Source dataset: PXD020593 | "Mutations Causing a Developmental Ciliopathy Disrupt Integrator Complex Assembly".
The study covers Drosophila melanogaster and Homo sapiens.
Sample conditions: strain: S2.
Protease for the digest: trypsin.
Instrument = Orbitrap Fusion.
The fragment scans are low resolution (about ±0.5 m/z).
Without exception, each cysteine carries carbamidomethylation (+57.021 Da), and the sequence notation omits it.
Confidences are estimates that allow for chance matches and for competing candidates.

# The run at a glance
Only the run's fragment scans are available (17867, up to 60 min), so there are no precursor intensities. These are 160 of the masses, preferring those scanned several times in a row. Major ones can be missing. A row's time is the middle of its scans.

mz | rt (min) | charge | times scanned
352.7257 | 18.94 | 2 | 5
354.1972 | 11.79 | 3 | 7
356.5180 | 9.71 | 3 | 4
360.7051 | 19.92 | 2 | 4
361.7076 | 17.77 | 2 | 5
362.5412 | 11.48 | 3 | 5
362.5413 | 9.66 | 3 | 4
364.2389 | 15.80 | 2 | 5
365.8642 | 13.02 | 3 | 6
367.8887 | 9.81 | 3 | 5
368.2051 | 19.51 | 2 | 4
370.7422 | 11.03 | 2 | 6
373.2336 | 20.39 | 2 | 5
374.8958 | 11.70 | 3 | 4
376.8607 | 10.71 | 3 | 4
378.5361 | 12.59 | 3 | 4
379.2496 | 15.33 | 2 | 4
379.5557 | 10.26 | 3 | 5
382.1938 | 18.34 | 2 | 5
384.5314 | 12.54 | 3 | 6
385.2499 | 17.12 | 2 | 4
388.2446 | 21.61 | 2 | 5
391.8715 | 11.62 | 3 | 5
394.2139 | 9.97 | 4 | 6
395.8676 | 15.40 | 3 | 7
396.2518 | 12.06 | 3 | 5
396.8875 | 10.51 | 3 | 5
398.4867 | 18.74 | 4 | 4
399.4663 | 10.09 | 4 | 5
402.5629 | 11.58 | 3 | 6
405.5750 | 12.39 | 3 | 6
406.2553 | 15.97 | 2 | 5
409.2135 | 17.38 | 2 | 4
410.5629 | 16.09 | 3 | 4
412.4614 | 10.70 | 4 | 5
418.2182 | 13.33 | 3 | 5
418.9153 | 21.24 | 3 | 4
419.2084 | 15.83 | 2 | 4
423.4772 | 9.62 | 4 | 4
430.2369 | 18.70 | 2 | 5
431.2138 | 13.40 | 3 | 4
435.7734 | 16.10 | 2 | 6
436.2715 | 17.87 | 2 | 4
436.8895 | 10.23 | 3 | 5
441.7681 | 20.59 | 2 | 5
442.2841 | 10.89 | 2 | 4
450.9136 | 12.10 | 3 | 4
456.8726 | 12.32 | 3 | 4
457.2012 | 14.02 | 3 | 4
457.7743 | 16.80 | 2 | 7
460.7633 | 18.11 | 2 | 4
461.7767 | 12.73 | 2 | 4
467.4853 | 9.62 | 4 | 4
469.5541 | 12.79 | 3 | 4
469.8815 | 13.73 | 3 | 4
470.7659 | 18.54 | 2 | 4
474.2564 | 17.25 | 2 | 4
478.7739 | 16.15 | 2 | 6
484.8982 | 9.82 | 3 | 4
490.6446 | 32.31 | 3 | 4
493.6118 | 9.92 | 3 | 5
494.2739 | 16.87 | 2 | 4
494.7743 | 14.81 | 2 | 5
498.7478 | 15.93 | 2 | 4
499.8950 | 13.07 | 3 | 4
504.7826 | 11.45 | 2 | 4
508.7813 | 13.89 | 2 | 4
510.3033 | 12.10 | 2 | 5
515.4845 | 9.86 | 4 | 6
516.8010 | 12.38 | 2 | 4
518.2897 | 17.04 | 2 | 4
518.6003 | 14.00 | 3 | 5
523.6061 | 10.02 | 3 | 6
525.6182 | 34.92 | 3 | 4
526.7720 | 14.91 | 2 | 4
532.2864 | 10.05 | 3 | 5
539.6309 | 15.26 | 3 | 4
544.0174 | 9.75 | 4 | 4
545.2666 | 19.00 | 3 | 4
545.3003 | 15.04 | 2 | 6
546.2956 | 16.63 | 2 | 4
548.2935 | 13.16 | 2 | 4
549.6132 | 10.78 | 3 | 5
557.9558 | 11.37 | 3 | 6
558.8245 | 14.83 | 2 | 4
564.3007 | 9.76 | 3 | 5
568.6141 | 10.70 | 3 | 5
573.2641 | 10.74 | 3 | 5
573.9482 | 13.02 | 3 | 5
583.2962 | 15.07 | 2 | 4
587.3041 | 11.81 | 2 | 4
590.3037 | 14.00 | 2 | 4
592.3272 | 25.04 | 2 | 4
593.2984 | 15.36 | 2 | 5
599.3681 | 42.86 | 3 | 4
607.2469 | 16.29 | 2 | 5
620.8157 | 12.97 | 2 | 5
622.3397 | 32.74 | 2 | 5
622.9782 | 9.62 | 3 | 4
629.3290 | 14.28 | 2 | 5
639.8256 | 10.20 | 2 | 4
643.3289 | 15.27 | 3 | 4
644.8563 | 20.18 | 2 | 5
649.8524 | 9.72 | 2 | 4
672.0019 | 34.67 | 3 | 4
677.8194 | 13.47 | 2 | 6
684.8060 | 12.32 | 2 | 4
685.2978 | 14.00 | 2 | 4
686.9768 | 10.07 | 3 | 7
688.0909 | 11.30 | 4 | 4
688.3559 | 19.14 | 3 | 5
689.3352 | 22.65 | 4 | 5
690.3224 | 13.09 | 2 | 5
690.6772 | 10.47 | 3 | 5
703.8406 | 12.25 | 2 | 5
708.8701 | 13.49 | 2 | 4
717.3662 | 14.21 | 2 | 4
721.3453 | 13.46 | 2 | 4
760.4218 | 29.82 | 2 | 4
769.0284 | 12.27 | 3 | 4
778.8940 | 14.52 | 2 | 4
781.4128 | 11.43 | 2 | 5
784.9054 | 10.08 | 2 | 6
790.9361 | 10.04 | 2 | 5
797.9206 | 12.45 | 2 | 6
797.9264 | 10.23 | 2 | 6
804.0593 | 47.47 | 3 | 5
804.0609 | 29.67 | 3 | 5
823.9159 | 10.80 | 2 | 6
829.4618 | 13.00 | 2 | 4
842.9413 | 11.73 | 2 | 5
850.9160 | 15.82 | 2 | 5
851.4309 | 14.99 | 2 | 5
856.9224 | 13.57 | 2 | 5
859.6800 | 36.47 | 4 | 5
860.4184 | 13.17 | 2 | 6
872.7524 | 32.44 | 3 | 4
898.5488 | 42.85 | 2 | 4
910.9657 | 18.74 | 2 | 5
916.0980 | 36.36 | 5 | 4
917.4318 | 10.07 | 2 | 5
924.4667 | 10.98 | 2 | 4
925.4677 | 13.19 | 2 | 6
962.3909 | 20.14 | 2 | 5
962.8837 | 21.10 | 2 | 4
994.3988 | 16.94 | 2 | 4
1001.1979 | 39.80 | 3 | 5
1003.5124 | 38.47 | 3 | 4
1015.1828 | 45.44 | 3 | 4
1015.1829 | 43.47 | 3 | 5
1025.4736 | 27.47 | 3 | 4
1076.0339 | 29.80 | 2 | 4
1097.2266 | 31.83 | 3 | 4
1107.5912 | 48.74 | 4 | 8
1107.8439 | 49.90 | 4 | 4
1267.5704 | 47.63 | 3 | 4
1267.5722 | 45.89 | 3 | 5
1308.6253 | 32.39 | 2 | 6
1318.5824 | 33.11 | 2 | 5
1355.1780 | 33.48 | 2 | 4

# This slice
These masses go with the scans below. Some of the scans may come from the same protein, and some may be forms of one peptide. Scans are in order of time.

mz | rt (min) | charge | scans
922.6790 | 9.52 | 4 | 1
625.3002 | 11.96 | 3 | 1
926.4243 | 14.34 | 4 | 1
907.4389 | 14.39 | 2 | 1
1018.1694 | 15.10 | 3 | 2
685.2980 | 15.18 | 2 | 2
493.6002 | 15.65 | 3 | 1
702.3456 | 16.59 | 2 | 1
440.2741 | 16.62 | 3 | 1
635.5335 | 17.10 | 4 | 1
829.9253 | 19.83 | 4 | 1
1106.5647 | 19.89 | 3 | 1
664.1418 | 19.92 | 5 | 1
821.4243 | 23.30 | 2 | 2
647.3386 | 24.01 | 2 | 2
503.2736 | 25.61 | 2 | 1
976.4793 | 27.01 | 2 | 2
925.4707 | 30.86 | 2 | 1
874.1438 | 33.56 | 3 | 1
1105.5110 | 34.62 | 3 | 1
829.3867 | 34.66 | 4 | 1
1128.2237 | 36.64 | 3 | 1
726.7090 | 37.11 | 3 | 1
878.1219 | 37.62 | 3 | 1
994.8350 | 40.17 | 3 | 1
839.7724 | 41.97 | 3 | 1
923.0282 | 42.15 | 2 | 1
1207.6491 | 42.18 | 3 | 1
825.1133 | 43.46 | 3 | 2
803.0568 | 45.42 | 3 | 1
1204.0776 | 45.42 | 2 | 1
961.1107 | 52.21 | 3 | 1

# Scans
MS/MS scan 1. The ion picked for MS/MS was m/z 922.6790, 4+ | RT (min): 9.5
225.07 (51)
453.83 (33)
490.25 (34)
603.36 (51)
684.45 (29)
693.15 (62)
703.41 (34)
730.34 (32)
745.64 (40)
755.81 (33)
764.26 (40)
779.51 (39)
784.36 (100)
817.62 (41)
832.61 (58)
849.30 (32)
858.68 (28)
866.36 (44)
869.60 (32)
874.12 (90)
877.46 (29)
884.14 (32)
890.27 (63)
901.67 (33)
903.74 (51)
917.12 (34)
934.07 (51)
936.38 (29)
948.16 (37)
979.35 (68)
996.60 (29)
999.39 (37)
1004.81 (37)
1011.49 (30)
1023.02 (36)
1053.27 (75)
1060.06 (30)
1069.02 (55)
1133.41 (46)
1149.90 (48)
Marked peaks: y8 693.15, y9 764.26, y11 979.35, y26+++ 832.61, b2 225.07, b9++ 453.83, b20++ 1004.81, b21++ 1069.02, b22++ 1133.41, b22+++ 755.81, b30+++ 999.39, b21-H2O++ 1060.06
Rank 1: SHGGRPLSNLSSTSSSSHTQQQSSAAQSQAGGNSGSSK
Estimated probability: 90%

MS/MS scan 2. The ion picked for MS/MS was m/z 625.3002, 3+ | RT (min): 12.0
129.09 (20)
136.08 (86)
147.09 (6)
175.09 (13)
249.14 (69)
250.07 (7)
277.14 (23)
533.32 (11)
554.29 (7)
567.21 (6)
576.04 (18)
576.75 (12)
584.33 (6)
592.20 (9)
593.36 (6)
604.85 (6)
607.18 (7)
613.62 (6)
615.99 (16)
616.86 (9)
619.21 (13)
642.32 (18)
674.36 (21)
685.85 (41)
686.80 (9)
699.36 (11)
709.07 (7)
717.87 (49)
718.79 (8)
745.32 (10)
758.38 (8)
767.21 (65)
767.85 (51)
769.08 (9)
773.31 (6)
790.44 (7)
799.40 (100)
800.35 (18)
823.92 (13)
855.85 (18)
Marked peaks: y1 175.09, y6 699.36, y12++ 674.36, y13++ 717.87, y14++ 799.40, y14+++ 533.32, y15++ 855.85, b2 277.14, y13-H2O++ 709.07, y14-H2O++ 790.44, a2 249.14, imm Y 136.08
Rank 1: YLYSGM(ox)NSSRPTTPQR
Estimated probability: 90%

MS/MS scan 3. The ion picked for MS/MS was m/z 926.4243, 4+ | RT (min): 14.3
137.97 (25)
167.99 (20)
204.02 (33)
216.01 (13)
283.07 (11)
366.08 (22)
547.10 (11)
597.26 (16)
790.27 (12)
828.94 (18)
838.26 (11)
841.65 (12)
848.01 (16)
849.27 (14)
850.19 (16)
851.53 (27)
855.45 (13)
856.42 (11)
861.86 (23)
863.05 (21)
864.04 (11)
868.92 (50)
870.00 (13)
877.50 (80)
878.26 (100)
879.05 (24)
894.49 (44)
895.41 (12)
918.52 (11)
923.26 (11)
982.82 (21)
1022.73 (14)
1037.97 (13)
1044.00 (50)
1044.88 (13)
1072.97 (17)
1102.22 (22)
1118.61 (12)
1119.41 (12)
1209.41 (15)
Marked peaks: y15++ 790.27, y32+++ 1044.00, y33+++ 1072.97, y34+++ 1102.22, b9 855.45, b19++ 861.86, y30+++ or y19-NH3++ 982.82
Rank 1: LASQSSPSPVDNHGSSGGGNSLSVSAVSSNSSSSHM(ox)QR
Estimated probability: 90%

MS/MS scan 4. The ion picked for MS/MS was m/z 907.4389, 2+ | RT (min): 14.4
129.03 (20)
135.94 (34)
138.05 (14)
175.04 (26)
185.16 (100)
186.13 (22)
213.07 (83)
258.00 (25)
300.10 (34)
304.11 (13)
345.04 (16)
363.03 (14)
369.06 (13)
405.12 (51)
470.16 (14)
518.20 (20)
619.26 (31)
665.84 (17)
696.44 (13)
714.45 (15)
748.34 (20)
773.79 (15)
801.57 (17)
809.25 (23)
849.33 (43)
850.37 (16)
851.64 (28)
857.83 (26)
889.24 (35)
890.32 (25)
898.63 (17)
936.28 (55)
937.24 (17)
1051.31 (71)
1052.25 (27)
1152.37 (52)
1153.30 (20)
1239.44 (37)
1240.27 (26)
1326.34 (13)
Marked peaks: y1 175.04, y2 304.11, y3 405.12, y4 518.20, y5 619.26, y6 748.34, y7 849.33, y8 936.28, y9 1051.31, y10 1152.37, y11 1239.44, y13++ 714.45, y15++ 801.57, b2 213.07, b3 300.10, b4-H2O 369.06, b5-H2O 470.16, a2 185.16, p-H2O++ 898.63, y7 13C 850.37, y8 13C 937.24, y9 13C 1052.25, y10 13C 1153.30, y11 13C 1240.27
Rank 1: IVSSTSSTDSTETITER
Estimated probability: 99%

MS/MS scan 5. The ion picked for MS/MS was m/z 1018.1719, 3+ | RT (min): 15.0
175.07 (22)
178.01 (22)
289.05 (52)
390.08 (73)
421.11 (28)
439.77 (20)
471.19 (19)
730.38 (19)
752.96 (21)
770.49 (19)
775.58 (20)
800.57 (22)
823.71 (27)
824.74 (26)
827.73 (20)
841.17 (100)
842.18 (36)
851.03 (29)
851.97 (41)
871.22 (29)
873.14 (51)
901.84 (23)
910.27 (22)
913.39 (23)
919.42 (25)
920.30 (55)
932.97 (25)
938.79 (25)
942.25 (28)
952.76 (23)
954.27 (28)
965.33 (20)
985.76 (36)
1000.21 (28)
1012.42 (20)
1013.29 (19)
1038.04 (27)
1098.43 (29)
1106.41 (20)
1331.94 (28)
Marked peaks: y1 175.07, y9 841.17, y9++ 421.11, y10 942.25, y16++ 775.58, y18++ 873.14, y22++ 1098.43, y27++ 1331.94, b2 289.05, b3 390.08, b9 954.27, b15++ 800.57, b17++ 913.39, b21++ 1106.41, p-H2O+++ 1012.42, y9 13C 842.18
Rank 1: CQTPTPATPRPTPPPPQSQATPPPSSGGSR
Estimated probability: 90%

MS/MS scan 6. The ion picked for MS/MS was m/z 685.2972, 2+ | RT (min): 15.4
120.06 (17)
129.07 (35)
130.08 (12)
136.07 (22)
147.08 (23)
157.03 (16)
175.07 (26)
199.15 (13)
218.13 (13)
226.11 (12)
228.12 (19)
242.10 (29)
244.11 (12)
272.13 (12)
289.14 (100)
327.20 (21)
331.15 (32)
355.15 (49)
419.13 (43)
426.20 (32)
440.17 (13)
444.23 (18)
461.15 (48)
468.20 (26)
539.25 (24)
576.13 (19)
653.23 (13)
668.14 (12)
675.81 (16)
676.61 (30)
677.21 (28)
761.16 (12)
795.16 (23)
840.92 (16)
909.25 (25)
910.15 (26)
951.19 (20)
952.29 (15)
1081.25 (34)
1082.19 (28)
Marked peaks: none made
Rank 1: unidentified

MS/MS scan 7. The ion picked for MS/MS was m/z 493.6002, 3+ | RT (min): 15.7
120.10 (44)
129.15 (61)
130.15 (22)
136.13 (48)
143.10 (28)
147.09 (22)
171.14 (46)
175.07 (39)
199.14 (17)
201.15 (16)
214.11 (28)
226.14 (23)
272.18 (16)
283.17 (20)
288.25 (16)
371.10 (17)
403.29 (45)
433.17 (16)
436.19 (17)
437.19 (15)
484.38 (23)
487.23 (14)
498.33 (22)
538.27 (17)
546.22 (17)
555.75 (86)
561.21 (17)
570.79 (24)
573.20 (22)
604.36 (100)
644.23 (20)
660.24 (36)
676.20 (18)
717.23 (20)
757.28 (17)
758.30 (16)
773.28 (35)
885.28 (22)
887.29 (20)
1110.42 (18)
Marked peaks: y1 175.07, y3 436.19, y4 573.20, y5 644.23, y6 757.28, y7 885.28, y9 1110.42, y9++ 555.75, y10++ 604.36, y10+++ 403.29, b2 171.14, b3 272.18, a2 143.10, imm F 120.10
Rank 1: VATPPQQLAHFNR
Estimated probability: 99%

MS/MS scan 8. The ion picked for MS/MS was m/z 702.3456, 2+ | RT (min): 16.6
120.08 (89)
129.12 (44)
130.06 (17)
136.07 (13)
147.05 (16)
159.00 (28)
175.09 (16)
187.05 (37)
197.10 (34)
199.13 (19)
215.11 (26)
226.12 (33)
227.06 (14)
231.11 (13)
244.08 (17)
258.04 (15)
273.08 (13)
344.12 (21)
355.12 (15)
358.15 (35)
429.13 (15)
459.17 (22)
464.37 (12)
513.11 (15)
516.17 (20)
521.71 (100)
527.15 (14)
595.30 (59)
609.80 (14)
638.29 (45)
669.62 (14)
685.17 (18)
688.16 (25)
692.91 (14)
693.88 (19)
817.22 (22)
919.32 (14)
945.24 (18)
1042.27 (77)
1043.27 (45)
Marked peaks: y1 147.05, y3 358.15, y4 429.13, y5 516.17, y7 688.16, y8 817.22, y9 945.24, y10 1042.27, y10++ 521.71, y11++ 595.30, b2 215.11, b4 459.17, y1-H2O 129.12, y2-NH3 244.08, b2-H2O 197.10, b3-H2O 344.12, a2 187.05, imm F 120.08, y10 13C 1043.27
Rank 1: ITFPQEGDSAPNK
Estimated probability: 99%

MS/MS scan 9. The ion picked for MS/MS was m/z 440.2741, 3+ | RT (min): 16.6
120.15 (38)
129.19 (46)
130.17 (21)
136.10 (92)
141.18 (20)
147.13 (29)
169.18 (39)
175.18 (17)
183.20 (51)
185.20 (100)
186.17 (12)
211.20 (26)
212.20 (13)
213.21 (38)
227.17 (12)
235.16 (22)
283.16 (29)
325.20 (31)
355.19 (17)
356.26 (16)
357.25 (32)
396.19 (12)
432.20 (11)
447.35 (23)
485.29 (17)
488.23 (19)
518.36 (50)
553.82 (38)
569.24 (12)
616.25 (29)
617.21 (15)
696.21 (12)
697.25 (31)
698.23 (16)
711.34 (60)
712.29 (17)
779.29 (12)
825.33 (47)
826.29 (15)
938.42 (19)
Marked peaks: y1 147.13, y3 357.25, y4 485.29, y6 711.34, y7 825.33, y8 938.42, y9++ 518.36, y10++ 553.82, b2 213.21, y1-H2O 129.19, a2 185.20, y6 13C 712.29, y7 13C 826.29
Rank 1: IVAPINPEKPIK
Estimated probability: 99%

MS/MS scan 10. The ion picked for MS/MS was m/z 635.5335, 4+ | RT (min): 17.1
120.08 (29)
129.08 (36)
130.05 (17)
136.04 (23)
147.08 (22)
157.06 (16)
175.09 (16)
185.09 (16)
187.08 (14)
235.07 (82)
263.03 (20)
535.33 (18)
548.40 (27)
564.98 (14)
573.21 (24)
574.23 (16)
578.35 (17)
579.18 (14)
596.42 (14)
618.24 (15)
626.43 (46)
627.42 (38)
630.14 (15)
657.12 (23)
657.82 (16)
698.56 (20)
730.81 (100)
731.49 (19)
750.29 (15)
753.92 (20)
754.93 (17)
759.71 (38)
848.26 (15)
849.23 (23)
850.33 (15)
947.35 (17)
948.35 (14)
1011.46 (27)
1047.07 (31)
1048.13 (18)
Marked peaks: y1 147.08, y4 564.98, y9++ 626.43, y11++ 753.92, y14++ 947.35, y15++ 1011.46, y16++ 1047.07, y16+++ 698.56, y17+++ 730.81, y18+++ 759.71, b2 263.03, y1-H2O 129.08, a2 235.07, imm F 120.08
Rank 1: DFSPAEEEQVRKENEWCEEK
Estimated probability: 99%

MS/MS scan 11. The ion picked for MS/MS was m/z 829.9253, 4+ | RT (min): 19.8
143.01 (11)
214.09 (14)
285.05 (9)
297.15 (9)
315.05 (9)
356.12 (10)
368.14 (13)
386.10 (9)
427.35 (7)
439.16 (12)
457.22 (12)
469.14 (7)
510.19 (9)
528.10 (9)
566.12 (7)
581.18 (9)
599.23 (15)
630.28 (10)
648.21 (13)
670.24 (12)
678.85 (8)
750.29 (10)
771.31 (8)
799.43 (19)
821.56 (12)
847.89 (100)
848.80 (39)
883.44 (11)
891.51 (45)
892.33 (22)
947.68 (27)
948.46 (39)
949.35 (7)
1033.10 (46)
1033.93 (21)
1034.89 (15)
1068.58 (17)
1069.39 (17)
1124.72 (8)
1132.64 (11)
Marked peaks: y6 648.21, y12++ 678.85, y15++ 799.43, y16++ 847.89, y17++ 891.51, y18++ 948.46, y20++ 1033.10, y21++ 1068.58, y22++ 1132.64, b2 143.01, b3 214.09, b4 315.05, b5 386.10, b6 457.22, b7 528.10, b8 599.23, b9 670.24, b4-H2O 297.15, b5-H2O 368.14, b6-H2O 439.16, b7-H2O 510.19, b8-H2O 581.18, b26-H2O++ 1124.72, y6-H2O or y11++ 630.28
Rank 1: AAATAAAAAIAAQQAGILSPGPSPAHHHEPTTSSR
Estimated probability: 99%

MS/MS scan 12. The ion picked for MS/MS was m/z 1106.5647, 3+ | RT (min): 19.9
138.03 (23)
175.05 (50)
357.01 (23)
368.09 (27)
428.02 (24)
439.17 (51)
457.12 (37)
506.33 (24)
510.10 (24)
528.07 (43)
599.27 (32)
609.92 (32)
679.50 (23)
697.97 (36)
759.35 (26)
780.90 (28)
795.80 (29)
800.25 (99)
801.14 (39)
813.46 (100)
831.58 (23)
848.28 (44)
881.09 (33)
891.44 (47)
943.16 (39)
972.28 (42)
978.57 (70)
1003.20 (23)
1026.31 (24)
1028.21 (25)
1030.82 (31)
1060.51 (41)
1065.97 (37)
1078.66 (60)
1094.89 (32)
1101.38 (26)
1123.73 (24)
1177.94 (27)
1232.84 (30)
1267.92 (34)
Marked peaks: y1 175.05, y17++ 891.44, y25++ 1267.92, b6 457.12, b7 528.07, b8 599.27, y22-H2O++ 1123.73, b5-H2O 368.09, b6-H2O 439.17, b7-H2O 510.10, y7-H2O or b18-H2O++ 759.35
Rank 1: AAATAAAAAIAAQQAGILSPGPSPAHHHEPTTSSR via the M+1 peak
Estimated probability: 60%

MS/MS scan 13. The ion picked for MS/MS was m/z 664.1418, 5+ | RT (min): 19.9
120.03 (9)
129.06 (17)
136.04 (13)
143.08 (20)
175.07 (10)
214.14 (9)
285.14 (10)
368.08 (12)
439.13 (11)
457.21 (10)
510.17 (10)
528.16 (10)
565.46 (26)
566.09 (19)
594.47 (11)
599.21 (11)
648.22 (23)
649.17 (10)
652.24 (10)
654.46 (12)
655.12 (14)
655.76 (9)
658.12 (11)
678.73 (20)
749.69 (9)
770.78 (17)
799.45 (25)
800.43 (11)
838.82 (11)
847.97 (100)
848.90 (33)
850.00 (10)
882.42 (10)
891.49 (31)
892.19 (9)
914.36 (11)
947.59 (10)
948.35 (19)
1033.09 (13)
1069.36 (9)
The same neutral mass as scan 11, at another charge and at about the same time. The peaks in common include scan 11's b7, b8, y6, y12++, y15++, y16++, y17++ and y20++.
Marked peaks: y1 175.07, y6 648.22, y8 914.36, y12++ 678.73, y14++ 770.78, y15++ 799.45, y16++ 847.97, y17++ 891.49, y20++ 1033.09, b2 143.08, b3 214.14, b6 457.21, b7 528.16, b8 599.21, b5-H2O 368.08, b6-H2O 439.13, b7-H2O 510.17, b9-H2O 652.24, y18++ or y29-H2O+++ 948.35, y6 13C 649.17
Rank 1: AAATAAAAAIAAQQAGILSPGPSPAHHHEPTTSSR
Estimated probability: 90%

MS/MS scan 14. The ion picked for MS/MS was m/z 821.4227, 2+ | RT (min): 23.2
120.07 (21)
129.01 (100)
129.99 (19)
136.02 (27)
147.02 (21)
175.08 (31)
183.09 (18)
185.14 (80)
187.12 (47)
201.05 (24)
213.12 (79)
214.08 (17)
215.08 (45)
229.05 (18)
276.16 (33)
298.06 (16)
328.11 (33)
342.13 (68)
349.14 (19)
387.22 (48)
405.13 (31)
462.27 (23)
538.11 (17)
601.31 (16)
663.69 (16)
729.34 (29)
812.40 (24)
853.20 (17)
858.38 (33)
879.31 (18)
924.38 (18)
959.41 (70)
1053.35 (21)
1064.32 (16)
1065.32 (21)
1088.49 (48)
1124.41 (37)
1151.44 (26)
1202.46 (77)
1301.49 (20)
Marked peaks: y1 147.02, y3 349.14, y4 462.27, y7 853.20, y8 924.38, y9 1053.35, y10 1124.41, b2 276.16, b3 405.13, y1-H2O 129.01, b3-H2O 387.22, b9-NH3 1064.32, p-H2O++ 812.40, imm Y 136.02
Rank 1: FKEIAEAYEVLSDK
Estimated probability: 99%

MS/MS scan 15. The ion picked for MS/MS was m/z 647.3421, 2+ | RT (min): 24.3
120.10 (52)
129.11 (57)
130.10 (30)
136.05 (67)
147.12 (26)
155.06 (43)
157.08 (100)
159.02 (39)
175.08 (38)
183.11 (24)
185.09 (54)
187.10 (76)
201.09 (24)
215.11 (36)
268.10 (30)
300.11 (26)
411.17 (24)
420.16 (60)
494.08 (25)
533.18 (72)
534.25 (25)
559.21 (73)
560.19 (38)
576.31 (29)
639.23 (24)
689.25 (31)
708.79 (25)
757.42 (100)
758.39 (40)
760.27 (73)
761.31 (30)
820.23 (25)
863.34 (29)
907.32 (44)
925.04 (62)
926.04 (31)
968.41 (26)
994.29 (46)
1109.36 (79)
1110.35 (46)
Marked peaks: y1 175.08, y4 420.16, y5 533.18, y7 760.27, y8 907.32, y9 994.29, y10 1109.36, b2 185.09, b3 300.11, a2 or y1-H2O 157.08, p-NH3++ 639.23, imm F 120.10, y10 13C 1110.35
Rank 1: AIDSFNIITSGR
Estimated probability: 99%

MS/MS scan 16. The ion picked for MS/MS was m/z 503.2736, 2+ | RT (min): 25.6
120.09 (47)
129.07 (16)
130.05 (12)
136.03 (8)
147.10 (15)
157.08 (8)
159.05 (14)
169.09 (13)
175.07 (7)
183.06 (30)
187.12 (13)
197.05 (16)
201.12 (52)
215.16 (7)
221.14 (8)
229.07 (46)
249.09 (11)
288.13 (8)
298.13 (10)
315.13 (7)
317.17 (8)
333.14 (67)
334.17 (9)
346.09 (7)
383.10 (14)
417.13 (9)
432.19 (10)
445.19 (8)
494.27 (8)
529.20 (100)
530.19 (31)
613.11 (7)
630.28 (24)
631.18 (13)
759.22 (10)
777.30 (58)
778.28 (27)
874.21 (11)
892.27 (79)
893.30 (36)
Marked peaks: y1 147.10, y2 333.14, y3 432.19, y4 529.20, y5 630.28, y6 777.30, y7 892.27, b2 229.07, y1-H2O 129.07, y2-H2O 315.13, y5-NH3 613.11, a2 201.12, p-H2O++ 494.27, imm F 120.09, imm W 159.05, y4 13C 530.19, y5 13C 631.18, y6 13C 778.28, y7 13C 893.30
Rank 1: IDFTPVWK
Estimated probability: 99%

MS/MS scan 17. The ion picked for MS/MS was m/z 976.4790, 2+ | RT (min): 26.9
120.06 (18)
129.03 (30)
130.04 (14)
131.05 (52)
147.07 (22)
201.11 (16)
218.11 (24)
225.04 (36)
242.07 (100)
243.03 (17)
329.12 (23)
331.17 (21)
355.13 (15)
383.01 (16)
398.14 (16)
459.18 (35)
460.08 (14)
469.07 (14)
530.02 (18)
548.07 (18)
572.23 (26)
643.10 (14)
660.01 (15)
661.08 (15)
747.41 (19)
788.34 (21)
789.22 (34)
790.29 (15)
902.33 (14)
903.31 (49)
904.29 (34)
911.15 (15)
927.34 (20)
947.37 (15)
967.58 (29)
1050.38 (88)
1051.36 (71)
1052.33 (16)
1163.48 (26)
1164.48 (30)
Marked peaks: y1 147.07, y2 218.11, y3 331.17, y4 459.18, y5 572.23, y7 788.34, y8 903.31, y9 1050.38, y10 1163.48, b2 242.07, b3 329.12, b7 789.22, b8 902.33, b10 1164.48, y1-H2O 129.03, y2-NH3 201.11, b2-NH3 225.04, b4-H2O 398.14, b6-NH3 643.10, p-H2O++ 967.58, imm F 120.06, y4 13C 460.08, b7 13C 790.29, y8 13C 904.29, y9 13C 1051.36
Rank 1: LQSSDEEIFDTDIQIAK
Estimated probability: 99%

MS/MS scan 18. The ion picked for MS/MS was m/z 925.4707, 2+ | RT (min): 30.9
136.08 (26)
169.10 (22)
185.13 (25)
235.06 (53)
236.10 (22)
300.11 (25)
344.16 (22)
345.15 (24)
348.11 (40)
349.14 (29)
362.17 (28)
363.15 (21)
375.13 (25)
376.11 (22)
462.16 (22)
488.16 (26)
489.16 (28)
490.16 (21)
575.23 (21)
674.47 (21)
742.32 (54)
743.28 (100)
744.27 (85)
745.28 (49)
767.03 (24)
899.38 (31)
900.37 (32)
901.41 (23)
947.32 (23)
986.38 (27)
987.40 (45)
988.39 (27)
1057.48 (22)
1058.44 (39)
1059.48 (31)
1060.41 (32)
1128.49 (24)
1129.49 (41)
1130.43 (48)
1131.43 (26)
Marked peaks: y6 575.23, y10 947.32, y11 1060.41, b2 300.11, y15-H2O++ 767.03, b10-H2O 1128.49
Rank 1: IWTFELIDAGEGAAQTK
Estimated probability: 90%

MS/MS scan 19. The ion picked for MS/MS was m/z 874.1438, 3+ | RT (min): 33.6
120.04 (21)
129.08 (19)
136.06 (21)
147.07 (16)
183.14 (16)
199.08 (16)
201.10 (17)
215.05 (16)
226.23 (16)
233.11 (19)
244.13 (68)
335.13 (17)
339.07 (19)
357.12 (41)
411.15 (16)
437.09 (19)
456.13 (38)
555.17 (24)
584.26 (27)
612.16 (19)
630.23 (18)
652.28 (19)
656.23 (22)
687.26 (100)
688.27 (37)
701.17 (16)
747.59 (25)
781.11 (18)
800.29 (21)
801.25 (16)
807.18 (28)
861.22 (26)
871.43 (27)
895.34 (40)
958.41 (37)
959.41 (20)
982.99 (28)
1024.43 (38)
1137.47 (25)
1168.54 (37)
Marked peaks: y1 147.07, y3 335.13, y7 687.26, y8 800.29, y9 871.43, y10 958.41, y12 1168.54, y15++ 747.59, y20++ 982.99, b2 244.13, b3 357.12, b4 456.13, b5 555.17, b6 656.23, y1-H2O 129.08, y21-H2O++ 1024.43, b3-H2O 339.07, y7 13C 688.27, y10 13C 959.41
Rank 1: ENLVVTPTSVSPNNPLSAIPAALTSK
Estimated probability: 99%

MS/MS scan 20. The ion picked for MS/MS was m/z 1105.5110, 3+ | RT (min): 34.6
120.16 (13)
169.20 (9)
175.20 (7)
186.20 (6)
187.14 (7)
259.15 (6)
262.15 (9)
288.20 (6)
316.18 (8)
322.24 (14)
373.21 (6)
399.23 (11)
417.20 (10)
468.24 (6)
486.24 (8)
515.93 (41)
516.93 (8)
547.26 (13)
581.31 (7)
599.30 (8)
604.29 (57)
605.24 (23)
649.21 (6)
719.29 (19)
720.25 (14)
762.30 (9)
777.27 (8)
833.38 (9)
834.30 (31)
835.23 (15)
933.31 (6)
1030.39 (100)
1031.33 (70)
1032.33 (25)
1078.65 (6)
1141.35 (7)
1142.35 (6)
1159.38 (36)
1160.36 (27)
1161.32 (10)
Marked peaks: y1 175.20, y2 322.24, y5 547.26, y6 604.29, y7 719.29, y8 834.30, y9 933.31, y10 1030.39, y10++ 515.93, y11 1159.38, b4 399.23, b5 486.24, b6 599.30, b7 762.30, b8 833.38, b8++ 417.20, b20++ 1078.65, y11-H2O 1141.35, b5-H2O 468.24, b6-H2O 581.31, imm F 120.16, y6 13C 605.24, y8 13C 835.23, y10 13C 1031.33, y11-H2O 13C 1142.35, y11 13C 1160.36
Rank 1: LGLDSLYAGCTEVTGEEFNVEPVDDGPGAFR
Estimated probability: 90%

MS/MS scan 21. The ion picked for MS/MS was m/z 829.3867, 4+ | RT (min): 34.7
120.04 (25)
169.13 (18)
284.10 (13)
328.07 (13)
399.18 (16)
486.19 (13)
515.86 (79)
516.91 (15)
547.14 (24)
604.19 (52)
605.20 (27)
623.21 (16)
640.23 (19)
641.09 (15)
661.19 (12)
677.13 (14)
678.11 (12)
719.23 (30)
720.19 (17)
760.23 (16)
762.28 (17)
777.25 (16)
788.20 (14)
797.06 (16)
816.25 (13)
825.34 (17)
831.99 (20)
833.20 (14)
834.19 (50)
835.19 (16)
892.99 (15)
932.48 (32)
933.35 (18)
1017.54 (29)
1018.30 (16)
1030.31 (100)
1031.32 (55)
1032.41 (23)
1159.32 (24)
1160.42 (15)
Same neutral mass as scan 20, in a different charge state and at about the same time. Recurring here: scan 20's y5, y6, y7, y8, y9, y10, y10++ and y11.
Marked peaks: y5 547.14, y6 604.19, y7 719.23, y8 834.19, y9 933.35, y10 1030.31, y10++ 515.86, y11 1159.32, b3 284.10, b4 399.18, b5 486.19, b7 762.28, y14++ or b15-H2O++ 760.23, imm F 120.04, y6 13C 605.20, y7 13C 720.19, y8 13C 835.19, y10 13C 1031.32, y11 13C 1160.42
Rank 1: LGLDSLYAGCTEVTGEEFNVEPVDDGPGAFR
Estimated probability: 99%

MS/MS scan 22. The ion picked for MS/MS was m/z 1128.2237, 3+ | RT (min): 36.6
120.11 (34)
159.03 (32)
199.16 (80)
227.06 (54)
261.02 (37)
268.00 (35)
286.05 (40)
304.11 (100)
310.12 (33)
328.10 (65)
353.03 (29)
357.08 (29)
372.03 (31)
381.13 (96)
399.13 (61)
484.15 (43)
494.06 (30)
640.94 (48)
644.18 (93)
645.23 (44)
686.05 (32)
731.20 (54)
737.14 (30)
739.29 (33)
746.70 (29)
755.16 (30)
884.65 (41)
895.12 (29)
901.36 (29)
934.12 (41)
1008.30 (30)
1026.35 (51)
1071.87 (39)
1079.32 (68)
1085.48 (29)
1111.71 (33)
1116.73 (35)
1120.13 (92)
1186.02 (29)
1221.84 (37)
Marked peaks: y2 304.11, y5 644.18, y6 731.20, y8 1008.30, y9 1079.32, y15++ 884.65, y16++ 934.12, y18++ 1026.35, y19+++ 746.70, b2 227.06, b3 328.10, b4 399.13, y6-H2O++ 357.08, b3-H2O 310.12, b4-H2O 381.13, a2 199.16, imm F 120.11, imm W 159.03, y5 13C 645.23
Rank 1: LLTALNECTEWGQVFILDSLANYSPKDER
Estimated probability: 90%

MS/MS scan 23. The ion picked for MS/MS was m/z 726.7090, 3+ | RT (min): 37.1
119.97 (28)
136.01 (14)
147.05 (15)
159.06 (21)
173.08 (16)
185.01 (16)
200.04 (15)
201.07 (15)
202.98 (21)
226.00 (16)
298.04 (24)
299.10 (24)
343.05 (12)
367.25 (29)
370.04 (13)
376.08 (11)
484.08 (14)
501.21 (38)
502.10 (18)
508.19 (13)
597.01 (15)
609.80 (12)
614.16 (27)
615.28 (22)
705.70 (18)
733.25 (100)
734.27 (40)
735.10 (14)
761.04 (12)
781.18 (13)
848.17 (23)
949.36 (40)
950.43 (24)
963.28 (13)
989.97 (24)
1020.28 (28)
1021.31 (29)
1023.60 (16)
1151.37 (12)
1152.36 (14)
Marked peaks: y1 147.05, y4 508.19, y6 733.25, y6++ 367.25, y8 949.36, y9 1020.28, y10 1151.37, b2 202.98, b5 501.21, b6 614.16, b2-H2O 185.01, b3-H2O 298.04, b5-NH3 484.08, b8-NH3 781.18, imm F 119.97, y6 13C 734.27, y8 13C 950.43
Rank 1: DSLNALLAQTMATDPQTFLK
Estimated probability: 99%

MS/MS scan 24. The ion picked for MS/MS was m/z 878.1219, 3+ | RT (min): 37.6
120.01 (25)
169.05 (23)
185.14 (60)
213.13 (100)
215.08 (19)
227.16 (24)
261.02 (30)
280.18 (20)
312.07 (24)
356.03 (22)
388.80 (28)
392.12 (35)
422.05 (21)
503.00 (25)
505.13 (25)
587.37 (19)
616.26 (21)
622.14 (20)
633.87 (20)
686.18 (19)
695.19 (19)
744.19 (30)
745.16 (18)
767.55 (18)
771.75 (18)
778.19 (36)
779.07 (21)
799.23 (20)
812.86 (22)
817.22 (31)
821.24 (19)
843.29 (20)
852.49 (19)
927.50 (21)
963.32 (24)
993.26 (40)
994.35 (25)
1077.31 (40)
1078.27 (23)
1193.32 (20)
Marked peaks: y2 261.02, y3 392.12, y4 505.13, y7 778.19, y9 963.32, y10 1077.31, b2 213.13, b3 312.07, y5-H2O 616.26, a2 185.14, b16++ or b8 927.50, imm F 120.01, y7 13C 779.07, y10 13C 1078.27
Rank 1: LVVPEEFLQICLLNNAGSEIMNK via the M+1 peak
Estimated probability: 90%

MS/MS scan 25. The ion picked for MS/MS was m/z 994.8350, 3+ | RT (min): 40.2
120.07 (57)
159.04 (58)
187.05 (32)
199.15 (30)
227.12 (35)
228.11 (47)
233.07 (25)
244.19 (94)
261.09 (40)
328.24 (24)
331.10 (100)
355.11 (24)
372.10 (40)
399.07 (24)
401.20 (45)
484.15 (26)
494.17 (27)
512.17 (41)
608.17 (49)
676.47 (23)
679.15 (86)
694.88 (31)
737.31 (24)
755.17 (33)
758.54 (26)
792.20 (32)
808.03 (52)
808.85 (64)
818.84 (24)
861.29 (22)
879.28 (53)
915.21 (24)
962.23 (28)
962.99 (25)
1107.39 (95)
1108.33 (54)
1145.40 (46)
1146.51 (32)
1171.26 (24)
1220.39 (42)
Relative to scan 22, the neutral mass is about 400.17 Da lighter. Recurring here: scan 22's b2, b3 and b4. Shifted by that mass: that scan's y5 to 244.19 (y2 here), y6 to 331.10 (y3 here), y8 to 608.17 (y5 here), y9 to 679.15 (y6 here).
Marked peaks: y2 244.19, y3 331.10, y5 608.17, y6 679.15, y7 792.20, y8 879.28, y10 1107.39, y11 1220.39, b2 227.12, b3 328.24, b4 399.07, b5 512.17, b7 755.17, b8 915.21, b10 1145.40, b13++ 758.54, b14++ 808.85, y8-H2O 861.29, b7-H2O 737.31, a2 199.15, a5 484.15, y4 or b5-H2O 494.17, imm F 120.07, imm W 159.04, y10 13C 1108.33, b10 13C 1146.51
Rank 1: LLTALNECTEWGQVFILDSLANYSPK
Estimated probability: 99%

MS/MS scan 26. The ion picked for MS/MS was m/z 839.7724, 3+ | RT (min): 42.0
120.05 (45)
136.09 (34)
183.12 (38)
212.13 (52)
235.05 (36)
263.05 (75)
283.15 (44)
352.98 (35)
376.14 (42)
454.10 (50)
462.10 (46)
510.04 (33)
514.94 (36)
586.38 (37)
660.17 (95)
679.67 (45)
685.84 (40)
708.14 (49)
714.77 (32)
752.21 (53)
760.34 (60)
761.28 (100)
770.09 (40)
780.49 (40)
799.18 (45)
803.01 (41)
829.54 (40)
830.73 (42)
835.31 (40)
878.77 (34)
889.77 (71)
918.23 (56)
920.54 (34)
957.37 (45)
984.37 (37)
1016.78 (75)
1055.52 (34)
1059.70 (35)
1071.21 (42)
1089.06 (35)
Marked peaks: y4 462.10, y6 660.17, y9 957.37, y13++ 685.84, b2 263.05, b3 376.14, b8 918.23, b18-H2O++ 920.54, a2 235.05, imm F 120.05
Rank 1: DFIPNMISGATQADVALLVVDATR
Estimated probability: 90%

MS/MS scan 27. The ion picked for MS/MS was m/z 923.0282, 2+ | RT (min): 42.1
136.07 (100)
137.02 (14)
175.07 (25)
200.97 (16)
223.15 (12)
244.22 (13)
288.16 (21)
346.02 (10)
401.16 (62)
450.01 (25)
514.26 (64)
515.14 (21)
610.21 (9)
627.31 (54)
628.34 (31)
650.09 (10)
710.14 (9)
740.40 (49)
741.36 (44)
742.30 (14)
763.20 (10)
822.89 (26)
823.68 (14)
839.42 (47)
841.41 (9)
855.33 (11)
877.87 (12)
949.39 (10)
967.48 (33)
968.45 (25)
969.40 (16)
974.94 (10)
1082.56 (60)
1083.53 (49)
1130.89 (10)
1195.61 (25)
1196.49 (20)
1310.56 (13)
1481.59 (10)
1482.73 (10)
Marked peaks: y1 175.07, y2 288.16, y3 401.16, y4 514.26, y5 627.31, y6 740.40, y7 839.42, y8 967.48, y9 1082.56, y10 1195.61, y11 1310.56, y15++ 822.89, b2 200.97, b7 650.09, b8 763.20, y5-NH3 610.21, b3-H2O 346.02, a5 450.01, imm Y 136.07, y4 13C 515.14, y8 13C 968.45, y9 13C 1083.53, y10 13C 1196.49
Rank 1: LSYGGGDLDQVLLLLLR
Estimated probability: 99%

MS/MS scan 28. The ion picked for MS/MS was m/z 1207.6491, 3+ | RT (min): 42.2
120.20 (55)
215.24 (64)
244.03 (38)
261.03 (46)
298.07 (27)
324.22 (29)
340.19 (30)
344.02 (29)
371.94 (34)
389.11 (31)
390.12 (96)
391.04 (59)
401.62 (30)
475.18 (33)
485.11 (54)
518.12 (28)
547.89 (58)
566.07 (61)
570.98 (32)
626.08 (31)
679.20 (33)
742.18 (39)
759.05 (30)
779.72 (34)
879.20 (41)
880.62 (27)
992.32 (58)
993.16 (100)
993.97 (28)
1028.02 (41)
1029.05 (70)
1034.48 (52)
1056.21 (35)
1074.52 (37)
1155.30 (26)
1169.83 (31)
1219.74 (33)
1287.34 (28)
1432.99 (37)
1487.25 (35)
Marked peaks: y3 401.62, y17++ 992.32, y18++ 1028.02, b3 390.12, a2 215.24, imm F 120.20
Rank 1: EIFLQQPILLELEAPLIICGDIHGQYTDLLR
Estimated probability: 60%

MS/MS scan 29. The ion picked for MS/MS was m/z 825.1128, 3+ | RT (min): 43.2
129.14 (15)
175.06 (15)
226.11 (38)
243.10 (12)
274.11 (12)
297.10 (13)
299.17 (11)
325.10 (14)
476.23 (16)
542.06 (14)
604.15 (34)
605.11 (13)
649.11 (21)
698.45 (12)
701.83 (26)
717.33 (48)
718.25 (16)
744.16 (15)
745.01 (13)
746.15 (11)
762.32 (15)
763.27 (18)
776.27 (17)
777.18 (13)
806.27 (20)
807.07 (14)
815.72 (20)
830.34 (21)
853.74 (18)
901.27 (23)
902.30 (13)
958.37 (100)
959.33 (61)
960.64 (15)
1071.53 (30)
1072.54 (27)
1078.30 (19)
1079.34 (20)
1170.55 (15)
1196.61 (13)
Marked peaks: y1 175.06, y2 274.11, y4 476.23, y5 604.15, y6 717.33, y7 830.34, y8 901.27, y9 958.37, y10 1071.53, y11 1170.55, y13++ 698.45, b7 649.11, b7++ 325.10, b8 762.32, b11 1078.30, b14++ 701.83, b8-H2O 744.16, y5 13C 605.11, y6 13C 718.25, y8 13C 902.30, y9 13C 959.33
Rank 1: SGSAFQAIANMPQVIGALLQTTVR
Estimated probability: 99%

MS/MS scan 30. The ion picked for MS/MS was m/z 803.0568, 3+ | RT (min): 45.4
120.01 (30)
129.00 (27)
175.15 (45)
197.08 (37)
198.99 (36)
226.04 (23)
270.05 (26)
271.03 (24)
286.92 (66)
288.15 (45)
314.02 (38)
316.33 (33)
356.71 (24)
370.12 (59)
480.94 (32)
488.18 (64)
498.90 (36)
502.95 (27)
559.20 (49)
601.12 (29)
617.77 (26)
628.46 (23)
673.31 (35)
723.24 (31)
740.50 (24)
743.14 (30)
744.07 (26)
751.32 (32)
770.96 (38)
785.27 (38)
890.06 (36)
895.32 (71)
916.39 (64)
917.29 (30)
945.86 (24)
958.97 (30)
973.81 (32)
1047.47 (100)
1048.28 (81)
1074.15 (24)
Marked peaks: y1 175.15, y4 488.18, y5 559.20, y8 916.39, y9 1047.47, y16++ 895.32, y17++ 945.86, b2 286.92, y2-H2O 270.05, b3-H2O 370.12, b5-NH3 601.12, y9 13C 1048.28
Rank 1: (ac)-MLTETPMASENIMDELASLIR
Estimated probability: 99%

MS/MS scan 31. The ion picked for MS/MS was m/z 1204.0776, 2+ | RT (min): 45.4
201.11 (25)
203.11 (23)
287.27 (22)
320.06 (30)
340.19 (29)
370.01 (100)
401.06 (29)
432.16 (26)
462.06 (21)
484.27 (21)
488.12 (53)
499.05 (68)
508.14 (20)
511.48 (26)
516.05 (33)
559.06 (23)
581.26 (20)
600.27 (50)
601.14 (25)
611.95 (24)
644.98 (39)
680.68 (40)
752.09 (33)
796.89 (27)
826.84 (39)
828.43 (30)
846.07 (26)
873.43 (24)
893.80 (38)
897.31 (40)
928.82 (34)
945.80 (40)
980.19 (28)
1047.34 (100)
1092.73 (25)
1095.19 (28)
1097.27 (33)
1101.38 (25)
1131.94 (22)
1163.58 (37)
Same neutral mass as scan 30, at another charge and at about the same time. Shared peaks include scan 30's y4, y5, y9 and y17++.
Marked peaks: y3 401.06, y4 488.12, y5 559.06, y9 1047.34, y17++ 945.80, b7 846.07, b3-H2O 370.01, b4-H2O 499.05
Rank 1: (ac)-MLTETPMASENIMDELASLIR
Estimated probability: 90%

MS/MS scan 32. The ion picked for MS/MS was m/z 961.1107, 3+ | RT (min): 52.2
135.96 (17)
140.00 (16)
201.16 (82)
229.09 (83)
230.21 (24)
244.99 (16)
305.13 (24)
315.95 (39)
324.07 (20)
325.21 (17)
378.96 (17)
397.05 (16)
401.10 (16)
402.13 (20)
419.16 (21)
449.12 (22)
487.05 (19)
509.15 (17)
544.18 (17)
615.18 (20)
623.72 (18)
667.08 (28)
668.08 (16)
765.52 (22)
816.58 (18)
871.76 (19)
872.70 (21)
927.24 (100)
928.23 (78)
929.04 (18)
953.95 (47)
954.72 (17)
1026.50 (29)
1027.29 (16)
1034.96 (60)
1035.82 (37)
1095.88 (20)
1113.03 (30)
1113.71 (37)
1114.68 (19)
Marked peaks: none made
Rank 1: unknown

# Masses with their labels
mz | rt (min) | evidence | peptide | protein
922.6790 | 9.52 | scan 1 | SHGGRPLSNLSSTSSSSHTQQQSSAAQSQAGGNSGSSK | kis
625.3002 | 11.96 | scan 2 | YLYSGM(ox)NSSRPTTPQR | flw
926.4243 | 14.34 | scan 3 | LASQSSPSPVDNHGSSGGGNSLSVSAVSSNSSSSHM(ox)QR | simj
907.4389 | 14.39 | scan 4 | IVSSTSSTDSTETITER | LRR
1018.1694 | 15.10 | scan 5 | CQTPTPATPRPTPPPPQSQATPPPSSGGSR | simj
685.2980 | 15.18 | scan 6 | unknown | -
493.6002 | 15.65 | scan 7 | VATPPQQLAHFNR | Arp8
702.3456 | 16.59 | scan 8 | ITFPQEGDSAPNK | DnaJ-1
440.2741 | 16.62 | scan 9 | IVAPINPEKPIK | Abi
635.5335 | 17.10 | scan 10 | DFSPAEEEQVRKENEWCEEK | SkpA
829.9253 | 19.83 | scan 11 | AAATAAAAAIAAQQAGILSPGPSPAHHHEPTTSSR | simj
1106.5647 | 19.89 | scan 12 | AAATAAAAAIAAQQAGILSPGPSPAHHHEPTTSSR via the M+1 peak (uncertain) | simj, if the peptide is right
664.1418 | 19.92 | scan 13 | AAATAAAAAIAAQQAGILSPGPSPAHHHEPTTSSR | simj
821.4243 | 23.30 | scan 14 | FKEIAEAYEVLSDK | DnaJ-1
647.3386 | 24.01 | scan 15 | AIDSFNIITSGR | GH01043p (Q9VE98)
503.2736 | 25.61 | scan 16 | IDFTPVWK | simj
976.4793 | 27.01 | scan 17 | LQSSDEEIFDTDIQIAK | SkpA
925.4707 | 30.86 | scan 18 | IWTFELIDAGEGAAQTK | GH01043p (Q9VE98)
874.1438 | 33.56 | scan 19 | ENLVVTPTSVSPNNPLSAIPAALTSK | simj
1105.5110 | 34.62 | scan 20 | LGLDSLYAGCTEVTGEEFNVEPVDDGPGAFR | RpL5
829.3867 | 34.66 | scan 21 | LGLDSLYAGCTEVTGEEFNVEPVDDGPGAFR | RpL5
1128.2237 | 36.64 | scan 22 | LLTALNECTEWGQVFILDSLANYSPKDER | AP-1-2beta
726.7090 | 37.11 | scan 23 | DSLNALLAQTMATDPQTFLK | kis
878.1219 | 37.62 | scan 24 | LVVPEEFLQICLLNNAGSEIMNK via the M+1 peak | LRR
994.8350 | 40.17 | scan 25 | LLTALNECTEWGQVFILDSLANYSPK | AP-1-2beta
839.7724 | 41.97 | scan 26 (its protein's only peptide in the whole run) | DFIPNMISGATQADVALLVVDATR | HBS1 (rests on one peptide)
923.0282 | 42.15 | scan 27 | LSYGGGDLDQVLLLLLR | Arp8
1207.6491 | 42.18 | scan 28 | EIFLQQPILLELEAPLIICGDIHGQYTDLLR (uncertain) | flw, if the peptide is right
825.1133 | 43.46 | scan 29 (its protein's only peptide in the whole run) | SGSAFQAIANMPQVIGALLQTTVR | LD32974p (Q9VKM0) (rests on one peptide)
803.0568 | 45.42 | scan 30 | (ac)-MLTETPMASENIMDELASLIR | Abi
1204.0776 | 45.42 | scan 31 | (ac)-MLTETPMASENIMDELASLIR | Abi
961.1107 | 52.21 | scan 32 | unknown | -

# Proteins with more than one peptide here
- Scans 1 and 23: 2 peptides of Kismet, isoform C (kis, B7Z002). These scans cover residues 4428-4447 and 4641-4678 of its 5517 residues.
- Scans 3, 5, 11, 13, 16 and 19: 5 peptides of Simjang, isoform E (simj, M9PF79). These scans cover residues 222-247, 499-506, 557-594, 624-653 and 657-691 of its 937 residues. Scan 12 may belong here too.
- Scans 4 and 24: 2 peptides of Leucine-rich repeat, isoform F (LRR, A0A0B4KEE7). These scans cover residues 822-844 and 1377-1393 of its 1486 residues.
- Scans 7 and 27: 2 peptides of Actin-related protein 8 (Arp8, Q9VX09). These scans cover residues 120-132 and 302-318 of its 607 residues.
- Scans 8 and 14: 2 peptides of DnaJ protein homolog 1 (DnaJ-1, Q24133). These scans cover residues 45-58 and 211-223 of its 334 residues.
- Scans 9, 30 and 31: 2 peptides of Abelson interacting protein, isoform D (Abi, A0A0B4K774). These scans cover residues 1-21 and 136-147 of its 477 residues.
- Scans 10 and 17: 2 peptides of GEO01111p1 (SkpA, O77430). These scans cover residues 6-22 and 143-162 of its 162 residues.
- Scans 15 and 18: 2 peptides of GH01043p (Dmel\CG8064, Q9VE98). These scans cover residues 12-23 and 510-526 of its 922 residues.
- Scans 22 and 25: 2 peptides of AP complex subunit beta (AP-1-2beta, Q24253). These scans cover residues 208-236 of its 921 residues.